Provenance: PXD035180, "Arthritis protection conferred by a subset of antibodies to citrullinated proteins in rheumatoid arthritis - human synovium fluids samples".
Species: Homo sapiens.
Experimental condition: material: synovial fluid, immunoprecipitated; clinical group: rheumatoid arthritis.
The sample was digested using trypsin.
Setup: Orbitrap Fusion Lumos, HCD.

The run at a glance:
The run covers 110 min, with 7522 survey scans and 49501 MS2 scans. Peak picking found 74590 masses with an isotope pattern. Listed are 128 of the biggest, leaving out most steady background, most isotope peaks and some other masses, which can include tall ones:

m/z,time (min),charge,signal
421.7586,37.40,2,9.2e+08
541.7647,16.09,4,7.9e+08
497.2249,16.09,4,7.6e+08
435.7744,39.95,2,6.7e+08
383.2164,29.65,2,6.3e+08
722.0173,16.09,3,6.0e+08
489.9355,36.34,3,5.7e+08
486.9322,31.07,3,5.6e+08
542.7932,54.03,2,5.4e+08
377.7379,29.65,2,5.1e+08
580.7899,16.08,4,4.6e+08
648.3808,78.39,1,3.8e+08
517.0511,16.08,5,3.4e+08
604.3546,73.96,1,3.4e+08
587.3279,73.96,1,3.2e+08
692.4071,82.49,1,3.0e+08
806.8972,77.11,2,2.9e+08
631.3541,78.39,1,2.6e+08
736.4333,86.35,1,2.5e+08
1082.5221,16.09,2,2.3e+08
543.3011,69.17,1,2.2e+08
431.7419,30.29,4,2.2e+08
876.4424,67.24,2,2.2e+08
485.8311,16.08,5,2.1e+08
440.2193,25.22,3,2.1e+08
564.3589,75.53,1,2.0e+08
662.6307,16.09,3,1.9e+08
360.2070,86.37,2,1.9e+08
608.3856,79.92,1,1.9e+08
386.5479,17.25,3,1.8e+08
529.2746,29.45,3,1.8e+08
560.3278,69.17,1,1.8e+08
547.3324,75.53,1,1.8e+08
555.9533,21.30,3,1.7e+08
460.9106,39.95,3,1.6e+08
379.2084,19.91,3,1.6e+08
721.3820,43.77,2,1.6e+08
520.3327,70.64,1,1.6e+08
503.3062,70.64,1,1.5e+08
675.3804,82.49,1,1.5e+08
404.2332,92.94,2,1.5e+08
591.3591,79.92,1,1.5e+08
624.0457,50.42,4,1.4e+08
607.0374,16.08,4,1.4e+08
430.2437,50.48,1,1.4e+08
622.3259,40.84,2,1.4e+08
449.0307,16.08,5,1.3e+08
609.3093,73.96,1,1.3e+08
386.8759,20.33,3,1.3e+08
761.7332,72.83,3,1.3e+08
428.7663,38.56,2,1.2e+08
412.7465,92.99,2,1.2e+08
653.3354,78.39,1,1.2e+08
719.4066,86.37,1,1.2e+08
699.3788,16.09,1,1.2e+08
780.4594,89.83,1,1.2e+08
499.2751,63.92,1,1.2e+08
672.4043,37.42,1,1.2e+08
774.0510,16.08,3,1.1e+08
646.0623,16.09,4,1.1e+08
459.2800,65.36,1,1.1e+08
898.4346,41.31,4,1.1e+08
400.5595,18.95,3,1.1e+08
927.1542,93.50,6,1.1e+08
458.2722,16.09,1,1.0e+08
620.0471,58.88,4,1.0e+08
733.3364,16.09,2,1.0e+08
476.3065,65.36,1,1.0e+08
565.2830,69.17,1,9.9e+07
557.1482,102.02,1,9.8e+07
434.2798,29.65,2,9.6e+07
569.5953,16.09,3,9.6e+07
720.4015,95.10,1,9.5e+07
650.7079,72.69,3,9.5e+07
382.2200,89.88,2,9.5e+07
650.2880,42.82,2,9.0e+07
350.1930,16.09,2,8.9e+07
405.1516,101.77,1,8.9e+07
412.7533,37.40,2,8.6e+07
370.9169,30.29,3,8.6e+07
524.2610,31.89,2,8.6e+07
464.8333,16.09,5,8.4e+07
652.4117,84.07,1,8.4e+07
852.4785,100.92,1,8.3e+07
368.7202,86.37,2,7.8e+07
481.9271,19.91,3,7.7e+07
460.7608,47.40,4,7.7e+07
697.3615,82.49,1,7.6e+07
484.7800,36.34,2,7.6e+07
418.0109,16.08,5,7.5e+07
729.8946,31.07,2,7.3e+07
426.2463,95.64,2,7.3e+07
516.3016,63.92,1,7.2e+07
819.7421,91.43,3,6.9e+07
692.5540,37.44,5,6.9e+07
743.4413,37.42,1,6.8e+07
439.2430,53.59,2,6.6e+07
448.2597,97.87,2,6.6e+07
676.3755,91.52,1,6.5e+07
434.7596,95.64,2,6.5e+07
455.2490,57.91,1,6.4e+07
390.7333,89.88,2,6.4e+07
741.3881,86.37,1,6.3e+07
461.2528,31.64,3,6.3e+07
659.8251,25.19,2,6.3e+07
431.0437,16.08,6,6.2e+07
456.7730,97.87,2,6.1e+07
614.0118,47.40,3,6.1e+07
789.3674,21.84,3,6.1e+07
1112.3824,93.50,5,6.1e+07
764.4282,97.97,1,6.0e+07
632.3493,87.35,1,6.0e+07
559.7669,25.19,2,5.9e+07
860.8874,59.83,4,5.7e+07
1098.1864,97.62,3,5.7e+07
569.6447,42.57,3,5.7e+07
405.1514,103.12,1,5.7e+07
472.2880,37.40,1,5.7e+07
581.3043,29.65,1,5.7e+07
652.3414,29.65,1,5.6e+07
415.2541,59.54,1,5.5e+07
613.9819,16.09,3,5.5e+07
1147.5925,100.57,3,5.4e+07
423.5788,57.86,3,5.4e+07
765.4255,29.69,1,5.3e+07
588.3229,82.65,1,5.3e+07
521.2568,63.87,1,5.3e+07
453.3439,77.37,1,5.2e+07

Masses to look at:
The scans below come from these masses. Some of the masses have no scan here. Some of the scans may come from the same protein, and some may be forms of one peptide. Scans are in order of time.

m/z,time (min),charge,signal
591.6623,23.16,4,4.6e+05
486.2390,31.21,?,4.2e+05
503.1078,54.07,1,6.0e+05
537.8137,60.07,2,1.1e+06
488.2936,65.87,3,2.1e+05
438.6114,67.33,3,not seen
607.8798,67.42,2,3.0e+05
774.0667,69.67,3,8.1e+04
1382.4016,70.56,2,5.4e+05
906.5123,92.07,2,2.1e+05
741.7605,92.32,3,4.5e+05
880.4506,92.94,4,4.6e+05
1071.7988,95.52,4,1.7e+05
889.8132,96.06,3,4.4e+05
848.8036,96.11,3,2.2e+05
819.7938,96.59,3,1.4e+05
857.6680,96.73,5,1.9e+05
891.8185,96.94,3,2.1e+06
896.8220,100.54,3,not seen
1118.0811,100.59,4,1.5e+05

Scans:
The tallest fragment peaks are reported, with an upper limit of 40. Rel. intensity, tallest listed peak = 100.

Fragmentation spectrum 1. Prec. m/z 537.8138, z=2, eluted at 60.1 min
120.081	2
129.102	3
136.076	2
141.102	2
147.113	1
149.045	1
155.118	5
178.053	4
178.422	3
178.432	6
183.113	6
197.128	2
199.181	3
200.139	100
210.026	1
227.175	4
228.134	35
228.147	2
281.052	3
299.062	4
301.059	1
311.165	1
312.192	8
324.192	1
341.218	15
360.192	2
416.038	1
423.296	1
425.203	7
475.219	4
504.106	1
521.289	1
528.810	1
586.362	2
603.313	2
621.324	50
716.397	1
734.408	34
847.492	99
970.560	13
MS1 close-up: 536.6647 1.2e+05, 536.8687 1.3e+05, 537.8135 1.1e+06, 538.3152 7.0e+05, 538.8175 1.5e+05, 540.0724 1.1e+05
Sequences that fit: {"NIILPVYDK": "confident, 99%"}
Annotated peaks:
- 129.102: y1-H2O
- 136.076: Imm-Y
- 147.113: y1
- 197.128: internal-PV
- 199.181: internal-II-CO
- 200.139: a2
- 227.175: internal-II
- 228.134: b2
- 311.165: y5²⁺
- 324.192: b3-NH3
- 341.218: b3
- 360.192: internal-PVY
- 423.296: internal-ILPV
- 425.203: y3
- 475.219: internal-PVYD
- 528.810: precursor-H2O²⁺
- 603.313: y5-H2O
- 621.324: y5
- 716.397: y6-H2O
- 734.408: y6
- 847.492: y7

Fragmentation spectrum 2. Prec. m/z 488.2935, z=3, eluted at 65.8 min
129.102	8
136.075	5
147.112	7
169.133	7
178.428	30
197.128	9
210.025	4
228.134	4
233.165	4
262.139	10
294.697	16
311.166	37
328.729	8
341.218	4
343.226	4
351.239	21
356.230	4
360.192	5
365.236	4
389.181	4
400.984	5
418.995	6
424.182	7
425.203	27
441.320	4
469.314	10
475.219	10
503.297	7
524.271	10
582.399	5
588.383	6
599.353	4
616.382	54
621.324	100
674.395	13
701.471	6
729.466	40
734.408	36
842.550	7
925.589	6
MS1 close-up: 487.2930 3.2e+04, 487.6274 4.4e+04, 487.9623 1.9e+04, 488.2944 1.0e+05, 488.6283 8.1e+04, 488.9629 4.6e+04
Against scan 1, this peptide measures about 388.25 Da heavier. Recurring here: that scan's y1, y3, y5, y5²⁺ and y6. Shifted by that mass: that scan's b2 to 616.382 (b5 here), b3 to 729.466 (b6 here).
Sequences that fit: {"FLKNIILPVYDK": "confident, 99%"}
Annotated peaks:
- 129.102: y1-H2O
- 136.075: Imm-Y
- 147.112: y1
- 169.133: internal-PV-CO
- 197.128: internal-PV
- 228.134: internal-NI
- 233.165: a2
- 262.139: y2
- 311.166: y5²⁺
- 341.218: internal-NII
- 356.230: b6-H2O²⁺
- 360.192: internal-PVY
- 365.236: b6²⁺
- 425.203: y3
- 469.314: internal-LKNI
- 475.219: internal-PVYD
- 503.297: b4
- 524.271: y4
- 588.383: a5
- 599.353: b5-NH3
- 616.382: b5
- 621.324: y5
- 701.471: a6
- 729.466: b6
- 734.408: y6
- 842.550: b7

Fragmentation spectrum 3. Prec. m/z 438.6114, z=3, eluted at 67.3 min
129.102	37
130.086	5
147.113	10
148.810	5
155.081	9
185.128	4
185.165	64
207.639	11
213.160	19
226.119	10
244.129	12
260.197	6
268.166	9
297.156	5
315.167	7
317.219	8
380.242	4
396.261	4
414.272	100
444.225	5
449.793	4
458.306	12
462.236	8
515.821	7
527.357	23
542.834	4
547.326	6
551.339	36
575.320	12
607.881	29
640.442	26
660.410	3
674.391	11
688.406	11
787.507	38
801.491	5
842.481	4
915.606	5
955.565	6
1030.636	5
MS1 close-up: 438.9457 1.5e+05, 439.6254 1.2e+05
Sequences that fit: {"VLADKFIIPGLK": "confident, 99%"}
Annotated peaks:
- 129.102: y1-H2O
- 130.086: y1-NH3
- 147.113: y1
- 155.081: internal-PG
- 185.128: internal-LA
- 185.165: a2
- 207.639: y4²⁺
- 213.160: b2
- 244.129: internal-DK
- 260.197: y2
- 268.166: internal-IPG
- 315.167: internal-ADK
- 317.219: y3
- 396.261: y4-H2O
- 414.272: y4
- 449.793: y8-NH3²⁺
- 458.306: y8²⁺
- 462.236: internal-ADKF
- 515.821: y9²⁺
- 527.357: y5
- 551.339: y10²⁺
- 607.881: y11²⁺
- 640.442: y6
- 674.391: b6
- 787.507: y7
- 915.606: y8
- 1030.636: y9

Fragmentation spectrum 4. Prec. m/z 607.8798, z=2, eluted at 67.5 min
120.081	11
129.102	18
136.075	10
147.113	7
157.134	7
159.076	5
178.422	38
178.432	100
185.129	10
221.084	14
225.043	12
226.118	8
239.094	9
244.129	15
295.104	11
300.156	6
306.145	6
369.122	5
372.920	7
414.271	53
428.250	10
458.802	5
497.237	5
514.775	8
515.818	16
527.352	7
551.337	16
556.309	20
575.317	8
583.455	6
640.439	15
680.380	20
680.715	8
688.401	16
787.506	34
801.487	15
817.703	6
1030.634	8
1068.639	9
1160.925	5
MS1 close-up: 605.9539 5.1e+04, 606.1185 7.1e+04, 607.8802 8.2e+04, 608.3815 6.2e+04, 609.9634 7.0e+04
Relative to scan 3, the neutral mass is about 99.07 Da lighter. The peaks in common include scan 3's y1, y4, y5, y6, y7, y9, y9²⁺ and y10²⁺. Shifted by that mass: that scan's b6 to 575.317 (b5 here).
Sequences that fit: {"LADKFIIPGLK": "confident, 99%"}
Annotated peaks:
- 120.081: Imm-F
- 129.102: y1-H2O
- 147.113: y1
- 157.134: a2
- 185.129: b2
- 244.129: internal-DK
- 300.156: b3
- 414.271: y4
- 428.250: b4
- 515.818: y9²⁺
- 527.352: y5
- 551.337: y10²⁺
- 575.317: b5
- 640.439: y6
- 688.401: b6
- 787.506: y7
- 801.487: b7
- 1030.634: y9
- 1068.639: b10

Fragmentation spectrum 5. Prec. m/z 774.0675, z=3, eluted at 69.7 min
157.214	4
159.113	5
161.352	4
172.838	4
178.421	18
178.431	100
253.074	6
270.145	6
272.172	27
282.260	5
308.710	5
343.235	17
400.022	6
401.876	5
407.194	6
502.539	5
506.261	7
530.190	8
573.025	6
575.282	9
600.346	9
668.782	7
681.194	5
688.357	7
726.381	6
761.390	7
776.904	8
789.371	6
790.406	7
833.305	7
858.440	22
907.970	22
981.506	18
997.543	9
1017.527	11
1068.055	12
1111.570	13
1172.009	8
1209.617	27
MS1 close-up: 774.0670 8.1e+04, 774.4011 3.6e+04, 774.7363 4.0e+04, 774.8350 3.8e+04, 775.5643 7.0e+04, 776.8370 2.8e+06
Sequences that fit: {"VSTAFVYTKNPN(deam)GYSFSIPVK": "probable, 90%"}
Annotated peaks:
- 159.113: a2
- 270.145: b3-H2O
- 343.235: y3
- 407.194: internal-STAF
- 506.261: b5
- 726.381: y13²⁺
- 776.904: y14²⁺
- 858.440: y15²⁺
- 907.970: y16²⁺
- 981.506: y17²⁺
- 997.543: b9
- 1111.570: b10
- 1209.617: y11

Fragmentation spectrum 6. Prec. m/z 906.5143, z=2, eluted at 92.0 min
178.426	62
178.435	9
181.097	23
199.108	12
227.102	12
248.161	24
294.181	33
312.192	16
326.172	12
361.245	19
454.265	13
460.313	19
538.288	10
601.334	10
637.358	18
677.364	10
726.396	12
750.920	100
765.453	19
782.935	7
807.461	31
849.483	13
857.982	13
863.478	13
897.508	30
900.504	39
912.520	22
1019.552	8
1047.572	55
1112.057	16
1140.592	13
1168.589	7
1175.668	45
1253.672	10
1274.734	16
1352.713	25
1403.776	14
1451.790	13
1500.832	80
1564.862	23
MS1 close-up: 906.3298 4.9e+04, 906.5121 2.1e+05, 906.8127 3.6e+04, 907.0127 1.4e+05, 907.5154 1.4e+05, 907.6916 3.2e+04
Sequences that fit: {"PTLPEVKFPEVDVLTK": "confident, 99%"}
Annotated peaks:
- 181.097: b2-H2O
- 199.108: b2
- 227.102: internal-PE
- 248.161: y2
- 294.181: b3-H2O
- 312.192: b3
- 326.172: internal-PEV
- 361.245: y3
- 454.265: internal-PEVK
- 460.313: y4
- 538.288: b5
- 601.334: internal-PEVKF
- 637.358: b6
- 726.396: b13²⁺
- 750.920: y13²⁺
- 765.453: b7
- 782.935: b14²⁺
- 807.461: y14²⁺
- 857.982: y15²⁺
- 897.508: precursor-H2O²⁺
- 900.504: y8
- 912.520: b8
- 1047.572: y9
- 1175.668: y10
- 1274.734: y11
- 1352.713: b12
- 1403.776: y12
- 1451.790: b13
- 1500.832: y13
- 1564.862: b14

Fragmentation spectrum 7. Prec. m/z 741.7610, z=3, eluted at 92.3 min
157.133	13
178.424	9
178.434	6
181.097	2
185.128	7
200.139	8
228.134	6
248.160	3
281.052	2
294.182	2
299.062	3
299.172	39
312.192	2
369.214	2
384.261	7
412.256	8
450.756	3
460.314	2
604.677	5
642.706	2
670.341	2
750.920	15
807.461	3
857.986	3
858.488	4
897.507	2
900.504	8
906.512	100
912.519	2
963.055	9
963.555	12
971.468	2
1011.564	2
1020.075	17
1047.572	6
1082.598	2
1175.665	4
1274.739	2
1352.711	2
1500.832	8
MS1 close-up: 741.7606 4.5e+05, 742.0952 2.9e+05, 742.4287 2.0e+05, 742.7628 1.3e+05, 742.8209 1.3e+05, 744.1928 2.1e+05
Compared with scan 6, this peptide measures about 411.25 Da heavier. Recurring here: that scan's y8, y9, y10, y11, y13, y13²⁺, y14²⁺ and y15²⁺.
Sequences that fit: {"ALNLPTLPEVKFPEVDVLTK": "confident, 99%"}
Annotated peaks:
- 157.133: a2
- 185.128: b2
- 200.139: internal-LN-CO
- 228.134: internal-LN
- 248.160: y2
- 294.182: internal-LPT-H2O
- 299.172: b3
- 312.192: internal-LPT
- 384.261: a4
- 412.256: b4
- 450.756: y8²⁺
- 460.314: y4
- 750.920: y13²⁺
- 807.461: y14²⁺
- 857.986: y15²⁺
- 858.488: y15²⁺ iso1
- 897.507: y16-H2O²⁺
- 900.504: y8
- 906.512: y16²⁺
- 963.055: y17²⁺
- 963.555: y17²⁺ iso1
- 1011.564: y18-NH3²⁺
- 1020.075: y18²⁺
- 1047.572: y9
- 1175.665: y10
- 1274.739: y11
- 1500.832: y13

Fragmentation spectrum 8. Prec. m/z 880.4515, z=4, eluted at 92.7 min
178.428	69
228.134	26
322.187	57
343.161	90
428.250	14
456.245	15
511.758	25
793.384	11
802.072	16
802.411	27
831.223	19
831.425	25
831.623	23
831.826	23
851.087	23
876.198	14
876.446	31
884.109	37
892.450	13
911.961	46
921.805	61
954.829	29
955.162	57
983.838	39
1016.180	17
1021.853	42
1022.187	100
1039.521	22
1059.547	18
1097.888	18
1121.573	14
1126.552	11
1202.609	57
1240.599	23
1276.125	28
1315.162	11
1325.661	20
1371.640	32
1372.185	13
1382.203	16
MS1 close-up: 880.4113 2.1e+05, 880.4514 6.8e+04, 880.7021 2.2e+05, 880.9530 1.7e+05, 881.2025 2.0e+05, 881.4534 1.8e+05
Sequences that fit: {"LNDLNSVLVM(ox)PTFHVPFTDLQVPSC(cam)KLDFR": "probable, 90%"}
Annotated peaks:
- 228.134: b2
- 322.187: y2
- 343.161: b3
- 428.250: a4
- 456.245: b4
- 511.758: y8²⁺
- 802.072: y20³⁺
- 802.411: y20³⁺ iso1
- 851.087: y21³⁺
- 876.198: precursor-NH3⁴⁺
- 876.446: precursor-NH3⁴⁺ iso1
- 884.109: y22³⁺
- 911.961: y15²⁺
- 921.805: y23³⁺
- 954.829: y24³⁺
- 955.162: y24³⁺ iso1
- 983.838: y25³⁺
- 1021.853: y26³⁺
- 1022.187: y26³⁺ iso1
- 1059.547: y27³⁺
- 1097.888: y28³⁺
- 1121.573: y9
- 1202.609: y20²⁺
- 1276.125: y21²⁺
- 1325.661: y22²⁺
- 1382.203: y23²⁺

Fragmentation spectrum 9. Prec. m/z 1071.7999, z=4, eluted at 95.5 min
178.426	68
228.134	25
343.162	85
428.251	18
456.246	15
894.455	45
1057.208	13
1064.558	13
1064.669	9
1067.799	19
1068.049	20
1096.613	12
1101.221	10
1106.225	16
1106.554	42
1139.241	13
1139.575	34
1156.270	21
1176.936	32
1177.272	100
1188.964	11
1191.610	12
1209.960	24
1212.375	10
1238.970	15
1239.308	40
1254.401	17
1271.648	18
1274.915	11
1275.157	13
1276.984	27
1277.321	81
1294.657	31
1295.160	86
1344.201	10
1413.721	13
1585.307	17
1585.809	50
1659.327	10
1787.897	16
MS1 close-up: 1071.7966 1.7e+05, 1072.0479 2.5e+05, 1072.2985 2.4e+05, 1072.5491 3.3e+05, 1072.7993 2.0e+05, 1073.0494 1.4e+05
Sequences that fit: {"LNDLNSVLVM(ox)PTFHVPFTDLQVPSC(triox)KLDFREIQIYK": "unlikely, 35%", "something unlisted": "likely, 65%"}
Annotated peaks:
- 228.134: b2
- 343.162: b3
- 428.251: a4
- 456.246: b4
- 894.455: y14²⁺
- 1057.208: y26³⁺
- 1064.558: y17²⁺
- 1096.613: y8
- 1106.225: y27³⁺
- 1106.554: y27³⁺ iso1
- 1139.241: y28³⁺
- 1139.575: y28³⁺ iso1
- 1176.936: y29³⁺
- 1177.272: y29³⁺ iso1
- 1209.960: y30³⁺
- 1238.970: y31³⁺
- 1239.308: y31³⁺ iso1
- 1276.984: y32³⁺
- 1277.321: y32³⁺ iso1
- 1294.657: y21²⁺
- 1295.160: y21²⁺ iso1
- 1344.201: y22²⁺
- 1585.307: y26²⁺
- 1585.809: y12-H2O
- 1659.327: b29-H2O²⁺
- 1787.897: y14

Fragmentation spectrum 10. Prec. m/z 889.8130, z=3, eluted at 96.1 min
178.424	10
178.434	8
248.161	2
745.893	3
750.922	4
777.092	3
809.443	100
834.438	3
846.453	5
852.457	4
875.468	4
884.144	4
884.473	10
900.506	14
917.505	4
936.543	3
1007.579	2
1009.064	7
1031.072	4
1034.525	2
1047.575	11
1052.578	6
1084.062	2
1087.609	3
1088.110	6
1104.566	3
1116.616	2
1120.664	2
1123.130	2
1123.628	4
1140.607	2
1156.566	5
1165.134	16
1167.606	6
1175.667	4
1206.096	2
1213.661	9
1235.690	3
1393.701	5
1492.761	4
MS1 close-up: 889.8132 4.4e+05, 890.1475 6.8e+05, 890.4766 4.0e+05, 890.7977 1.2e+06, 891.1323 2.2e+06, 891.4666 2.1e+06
Sequences that fit: no reliable match

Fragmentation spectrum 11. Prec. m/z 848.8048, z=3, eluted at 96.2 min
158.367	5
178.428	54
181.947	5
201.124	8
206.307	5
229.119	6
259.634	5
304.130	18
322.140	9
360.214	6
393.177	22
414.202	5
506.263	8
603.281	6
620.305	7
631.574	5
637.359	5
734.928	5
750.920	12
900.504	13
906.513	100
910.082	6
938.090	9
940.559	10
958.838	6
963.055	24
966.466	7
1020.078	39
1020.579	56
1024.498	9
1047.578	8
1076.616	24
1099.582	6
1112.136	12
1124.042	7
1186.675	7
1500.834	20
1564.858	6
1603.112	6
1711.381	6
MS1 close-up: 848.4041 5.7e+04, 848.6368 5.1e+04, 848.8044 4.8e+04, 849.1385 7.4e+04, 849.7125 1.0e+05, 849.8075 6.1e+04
Compared with scan 7, the neutral mass is about 321.13 Da heavier. The peaks in common include that scan's y8, y9, y13, y13²⁺, y16²⁺, y17²⁺ and y18²⁺. Moved by the same mass: that scan's b2 to 506.263 (b5 here), b3 to 620.305 (b6 here).
Sequences that fit: {"SSFALNLPTLPEVKFPEVDVLTK": "probable, 90%"}
Annotated peaks:
- 201.124: internal-EV-CO
- 229.119: internal-EV
- 304.130: b3-H2O
- 322.140: b3
- 393.177: b4
- 506.263: b5
- 603.281: b6-NH3
- 620.305: b6
- 637.359: internal-PTLPEV
- 750.920: y13²⁺
- 900.504: y8
- 906.513: y16²⁺
- 963.055: y17²⁺
- 1020.078: y18²⁺
- 1020.579: y18²⁺ iso1
- 1047.578: y9
- 1076.616: y19²⁺
- 1112.136: y20²⁺
- 1500.834: y13

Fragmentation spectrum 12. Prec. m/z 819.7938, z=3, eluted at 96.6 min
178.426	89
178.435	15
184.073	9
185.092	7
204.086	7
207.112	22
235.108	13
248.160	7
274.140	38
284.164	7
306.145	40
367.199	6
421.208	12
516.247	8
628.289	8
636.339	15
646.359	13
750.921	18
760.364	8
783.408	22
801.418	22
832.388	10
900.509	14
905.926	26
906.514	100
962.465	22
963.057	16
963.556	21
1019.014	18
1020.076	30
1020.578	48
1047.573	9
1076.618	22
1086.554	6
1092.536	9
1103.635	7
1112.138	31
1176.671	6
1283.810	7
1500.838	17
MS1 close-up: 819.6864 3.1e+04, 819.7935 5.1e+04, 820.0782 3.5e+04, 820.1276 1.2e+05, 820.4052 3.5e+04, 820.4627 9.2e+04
Compared with scan 11, the neutral mass is about 87.03 Da lighter. Shared peaks include scan 11's y9, y13, y13²⁺, y16²⁺, y17²⁺, y18²⁺, y19²⁺ and y20²⁺. Moved by the same mass: scan 11's b3 to 235.108 (b2 here), b4 to 306.145 (b3 here).
Sequences that fit: {"SFALNLPTLPEVKFPEVDVLTK": "probable, 90%"}
Annotated peaks:
- 207.112: a2
- 235.108: b2
- 248.160: y2
- 306.145: b3
- 516.247: b5-NH3
- 646.359: b6
- 750.921: y13²⁺
- 900.509: y8
- 906.514: y16²⁺
- 963.057: y17²⁺
- 963.556: y17²⁺ iso1
- 1020.076: y18²⁺
- 1020.578: y18²⁺ iso1
- 1047.573: y9
- 1076.618: y19²⁺
- 1112.138: y20²⁺
- 1176.671: y21-H2O²⁺
- 1500.838: y13

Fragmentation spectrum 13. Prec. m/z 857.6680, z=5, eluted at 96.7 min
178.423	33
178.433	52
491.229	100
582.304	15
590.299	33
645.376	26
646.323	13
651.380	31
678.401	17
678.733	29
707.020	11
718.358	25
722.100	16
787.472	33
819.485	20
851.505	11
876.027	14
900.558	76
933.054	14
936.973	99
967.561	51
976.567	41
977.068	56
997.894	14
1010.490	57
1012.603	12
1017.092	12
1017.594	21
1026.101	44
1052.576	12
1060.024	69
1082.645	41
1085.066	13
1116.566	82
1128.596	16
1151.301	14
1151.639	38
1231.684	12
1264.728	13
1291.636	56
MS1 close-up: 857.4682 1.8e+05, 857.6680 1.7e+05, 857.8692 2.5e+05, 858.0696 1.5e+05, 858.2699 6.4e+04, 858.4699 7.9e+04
Sequences that fit: {"VLADKFIIPGLKLNDLNSVLVM(ox)PTFHVPFTDLQVPSC(cam)K via the M+2 peak": "probable, 90%"}
Annotated peaks:
- 491.229: y4
- 582.304: internal-PTFHV
- 590.299: y5
- 646.323: y11²⁺
- 651.380: b18³⁺
- 707.020: y18³⁺
- 718.358: y6
- 722.100: b20³⁺
- 787.472: b7
- 819.485: b15²⁺
- 876.027: b16²⁺
- 900.558: b8
- 933.054: b17²⁺
- 936.973: y16²⁺
- 967.561: b18-H2O²⁺
- 976.567: b18²⁺
- 977.068: b18²⁺ iso1
- 997.894: b27³⁺
- 1010.490: y17²⁺
- 1017.092: b19-H2O²⁺
- 1017.594: b19-NH3²⁺
- 1026.101: b19²⁺
- 1060.024: y18²⁺
- 1082.645: b20²⁺
- 1116.566: y19²⁺
- 1151.301: b31³⁺
- 1151.639: b31³⁺ iso1
- 1231.684: b33³⁺
- 1291.636: y11

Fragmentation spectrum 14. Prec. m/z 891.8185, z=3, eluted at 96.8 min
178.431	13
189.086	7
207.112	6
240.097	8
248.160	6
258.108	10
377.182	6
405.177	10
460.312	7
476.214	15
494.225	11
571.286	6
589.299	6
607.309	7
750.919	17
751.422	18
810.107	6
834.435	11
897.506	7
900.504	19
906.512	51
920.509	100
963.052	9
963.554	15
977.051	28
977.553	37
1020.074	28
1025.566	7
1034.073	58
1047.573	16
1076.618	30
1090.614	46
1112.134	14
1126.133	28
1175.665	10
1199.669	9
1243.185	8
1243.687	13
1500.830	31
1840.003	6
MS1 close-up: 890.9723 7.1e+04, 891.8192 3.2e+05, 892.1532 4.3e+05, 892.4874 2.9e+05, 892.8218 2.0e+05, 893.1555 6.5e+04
Against scan 11, the neutral mass is about 129.04 Da heavier. The peaks in common include that scan's y8, y9, y13 and y13²⁺.
Sequences that fit: {"TSSFALNLPT(fo)LPEVKFPEVDVLTK": "probable, 85%", "something unlisted": "unlikely, 15%"}
Annotated peaks:
- 189.086: b2
- 248.160: y2
- 258.108: b3-H2O
- 405.177: b4-H2O
- 460.312: y4
- 476.214: b5-H2O
- 494.225: b5
- 589.299: b6-H2O
- 607.309: b6
- 750.919: y13²⁺
- 751.422: y13²⁺ iso1
- 834.435: b8
- 900.504: y8
- 920.509: y16²⁺
- 977.051: y17²⁺
- 977.553: y17²⁺ iso1
- 1025.566: y18-NH3²⁺
- 1034.073: y18²⁺
- 1047.573: y9
- 1090.614: y19²⁺
- 1126.133: y20²⁺
- 1175.665: y10
- 1199.669: y21²⁺
- 1243.185: y22²⁺
- 1243.687: y22²⁺ iso1
- 1500.830: y13
- 1840.003: y16

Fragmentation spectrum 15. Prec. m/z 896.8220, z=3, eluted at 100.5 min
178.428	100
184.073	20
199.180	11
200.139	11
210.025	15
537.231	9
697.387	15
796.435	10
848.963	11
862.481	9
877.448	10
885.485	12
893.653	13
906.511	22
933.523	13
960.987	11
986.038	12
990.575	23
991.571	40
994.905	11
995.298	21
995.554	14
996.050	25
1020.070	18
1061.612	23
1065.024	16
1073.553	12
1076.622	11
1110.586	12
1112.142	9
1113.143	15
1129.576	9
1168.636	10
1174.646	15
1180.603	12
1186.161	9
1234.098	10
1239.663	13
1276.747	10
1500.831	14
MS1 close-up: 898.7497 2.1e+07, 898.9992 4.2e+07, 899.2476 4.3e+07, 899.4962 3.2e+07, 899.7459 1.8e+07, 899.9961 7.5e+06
Sequences that fit: {"(carb)-TSSFALNLPTLPEVKFPEVDVLTK": "unlikely, 35%", "something unlisted": "likely, 65%"}
Annotated peaks:
- 537.231: b5
- 848.963: y15-H2O²⁺
- 877.448: b8
- 906.511: y16²⁺
- 1020.070: y18²⁺
- 1076.622: y19²⁺
- 1112.142: y20²⁺
- 1500.831: y13

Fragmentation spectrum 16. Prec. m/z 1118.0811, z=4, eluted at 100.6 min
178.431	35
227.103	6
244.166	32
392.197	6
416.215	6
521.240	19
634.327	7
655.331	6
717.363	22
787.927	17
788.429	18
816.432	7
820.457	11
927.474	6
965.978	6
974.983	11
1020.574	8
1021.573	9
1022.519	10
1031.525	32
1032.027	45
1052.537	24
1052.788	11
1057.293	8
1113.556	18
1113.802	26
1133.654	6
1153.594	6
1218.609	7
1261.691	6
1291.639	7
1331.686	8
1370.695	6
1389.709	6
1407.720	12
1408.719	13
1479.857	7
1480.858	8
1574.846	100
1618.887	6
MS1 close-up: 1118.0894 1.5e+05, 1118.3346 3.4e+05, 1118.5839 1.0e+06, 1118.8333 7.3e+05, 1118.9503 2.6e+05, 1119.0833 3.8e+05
Sequences that fit: {"FPEVDVLTKYSQPEDSLIPFFEITVPESQLTVSQFTLPK": "probable, 90%"}
Annotated peaks:
- 227.103: internal-PE
- 244.166: y2
- 392.197: internal-PFF
- 416.215: internal-TVSQ
- 521.240: internal-PFFE
- 634.327: internal-PFFEI
- 655.331: internal-PEDSLI
- 787.927: y14²⁺
- 788.429: y14²⁺ iso1
- 820.457: y7
- 965.978: b17-H2O²⁺
- 974.983: b17²⁺
- 1020.574: y9
- 1021.573: y9 iso1
- 1022.519: b18-H2O²⁺
- 1031.525: b18²⁺
- 1032.027: b18²⁺ iso1
- 1133.654: y10
- 1153.594: b20²⁺
- 1218.609: b21-NH3²⁺
- 1291.639: b22²⁺
- 1389.709: b12-H2O
- 1407.720: b12
- 1408.719: b12 iso1
- 1574.846: y14

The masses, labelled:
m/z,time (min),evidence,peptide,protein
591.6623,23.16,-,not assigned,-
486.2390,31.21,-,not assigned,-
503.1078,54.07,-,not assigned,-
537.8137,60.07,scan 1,NIILPVYDK,APOB
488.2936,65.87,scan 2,FLKNIILPVYDK,APOB
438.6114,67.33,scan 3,VLADKFIIPGLK,APOB
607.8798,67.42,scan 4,LADKFIIPGLK,APOB
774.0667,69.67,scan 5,VSTAFVYTKNPN(deam)GYSFSIPVK,APOB
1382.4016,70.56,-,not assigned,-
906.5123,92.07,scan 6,PTLPEVKFPEVDVLTK,APOB
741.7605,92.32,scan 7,ALNLPTLPEVKFPEVDVLTK,APOB
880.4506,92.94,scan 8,LNDLNSVLVM(ox)PTFHVPFTDLQVPSC(cam)KLDFR,APOB
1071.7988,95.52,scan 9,LNDLNSVLVM(ox)PTFHVPFTDLQVPSC(triox)KLDFREIQIYK (only a guess),"APOB, if the peptide is right"
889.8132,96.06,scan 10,not assigned,-
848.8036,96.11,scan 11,SSFALNLPTLPEVKFPEVDVLTK,APOB
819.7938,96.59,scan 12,SFALNLPTLPEVKFPEVDVLTK,APOB
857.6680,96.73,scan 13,VLADKFIIPGLKLNDLNSVLVM(ox)PTFHVPFTDLQVPSC(cam)K via the M+2 peak,APOB
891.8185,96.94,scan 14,TSSFALNLPT(fo)LPEVKFPEVDVLTK,APOB
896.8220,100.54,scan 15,(carb)-TSSFALNLPTLPEVKFPEVDVLTK (only a guess),"APOB, if the peptide is right"
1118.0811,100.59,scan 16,FPEVDVLTKYSQPEDSLIPFFEITVPESQLTVSQFTLPK,APOB

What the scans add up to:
- Scans 1, 2, 3, 4, 5, 6, 7, 8, 11, 12, 13, 14 and 16: 13 peptides of Apolipoprotein B-100 (APOB, P04114). These scans cover residues 3671-3682, 3704-3766 and 3776-3829 of its 4563 residues. Scans 9 and 15 may belong here too.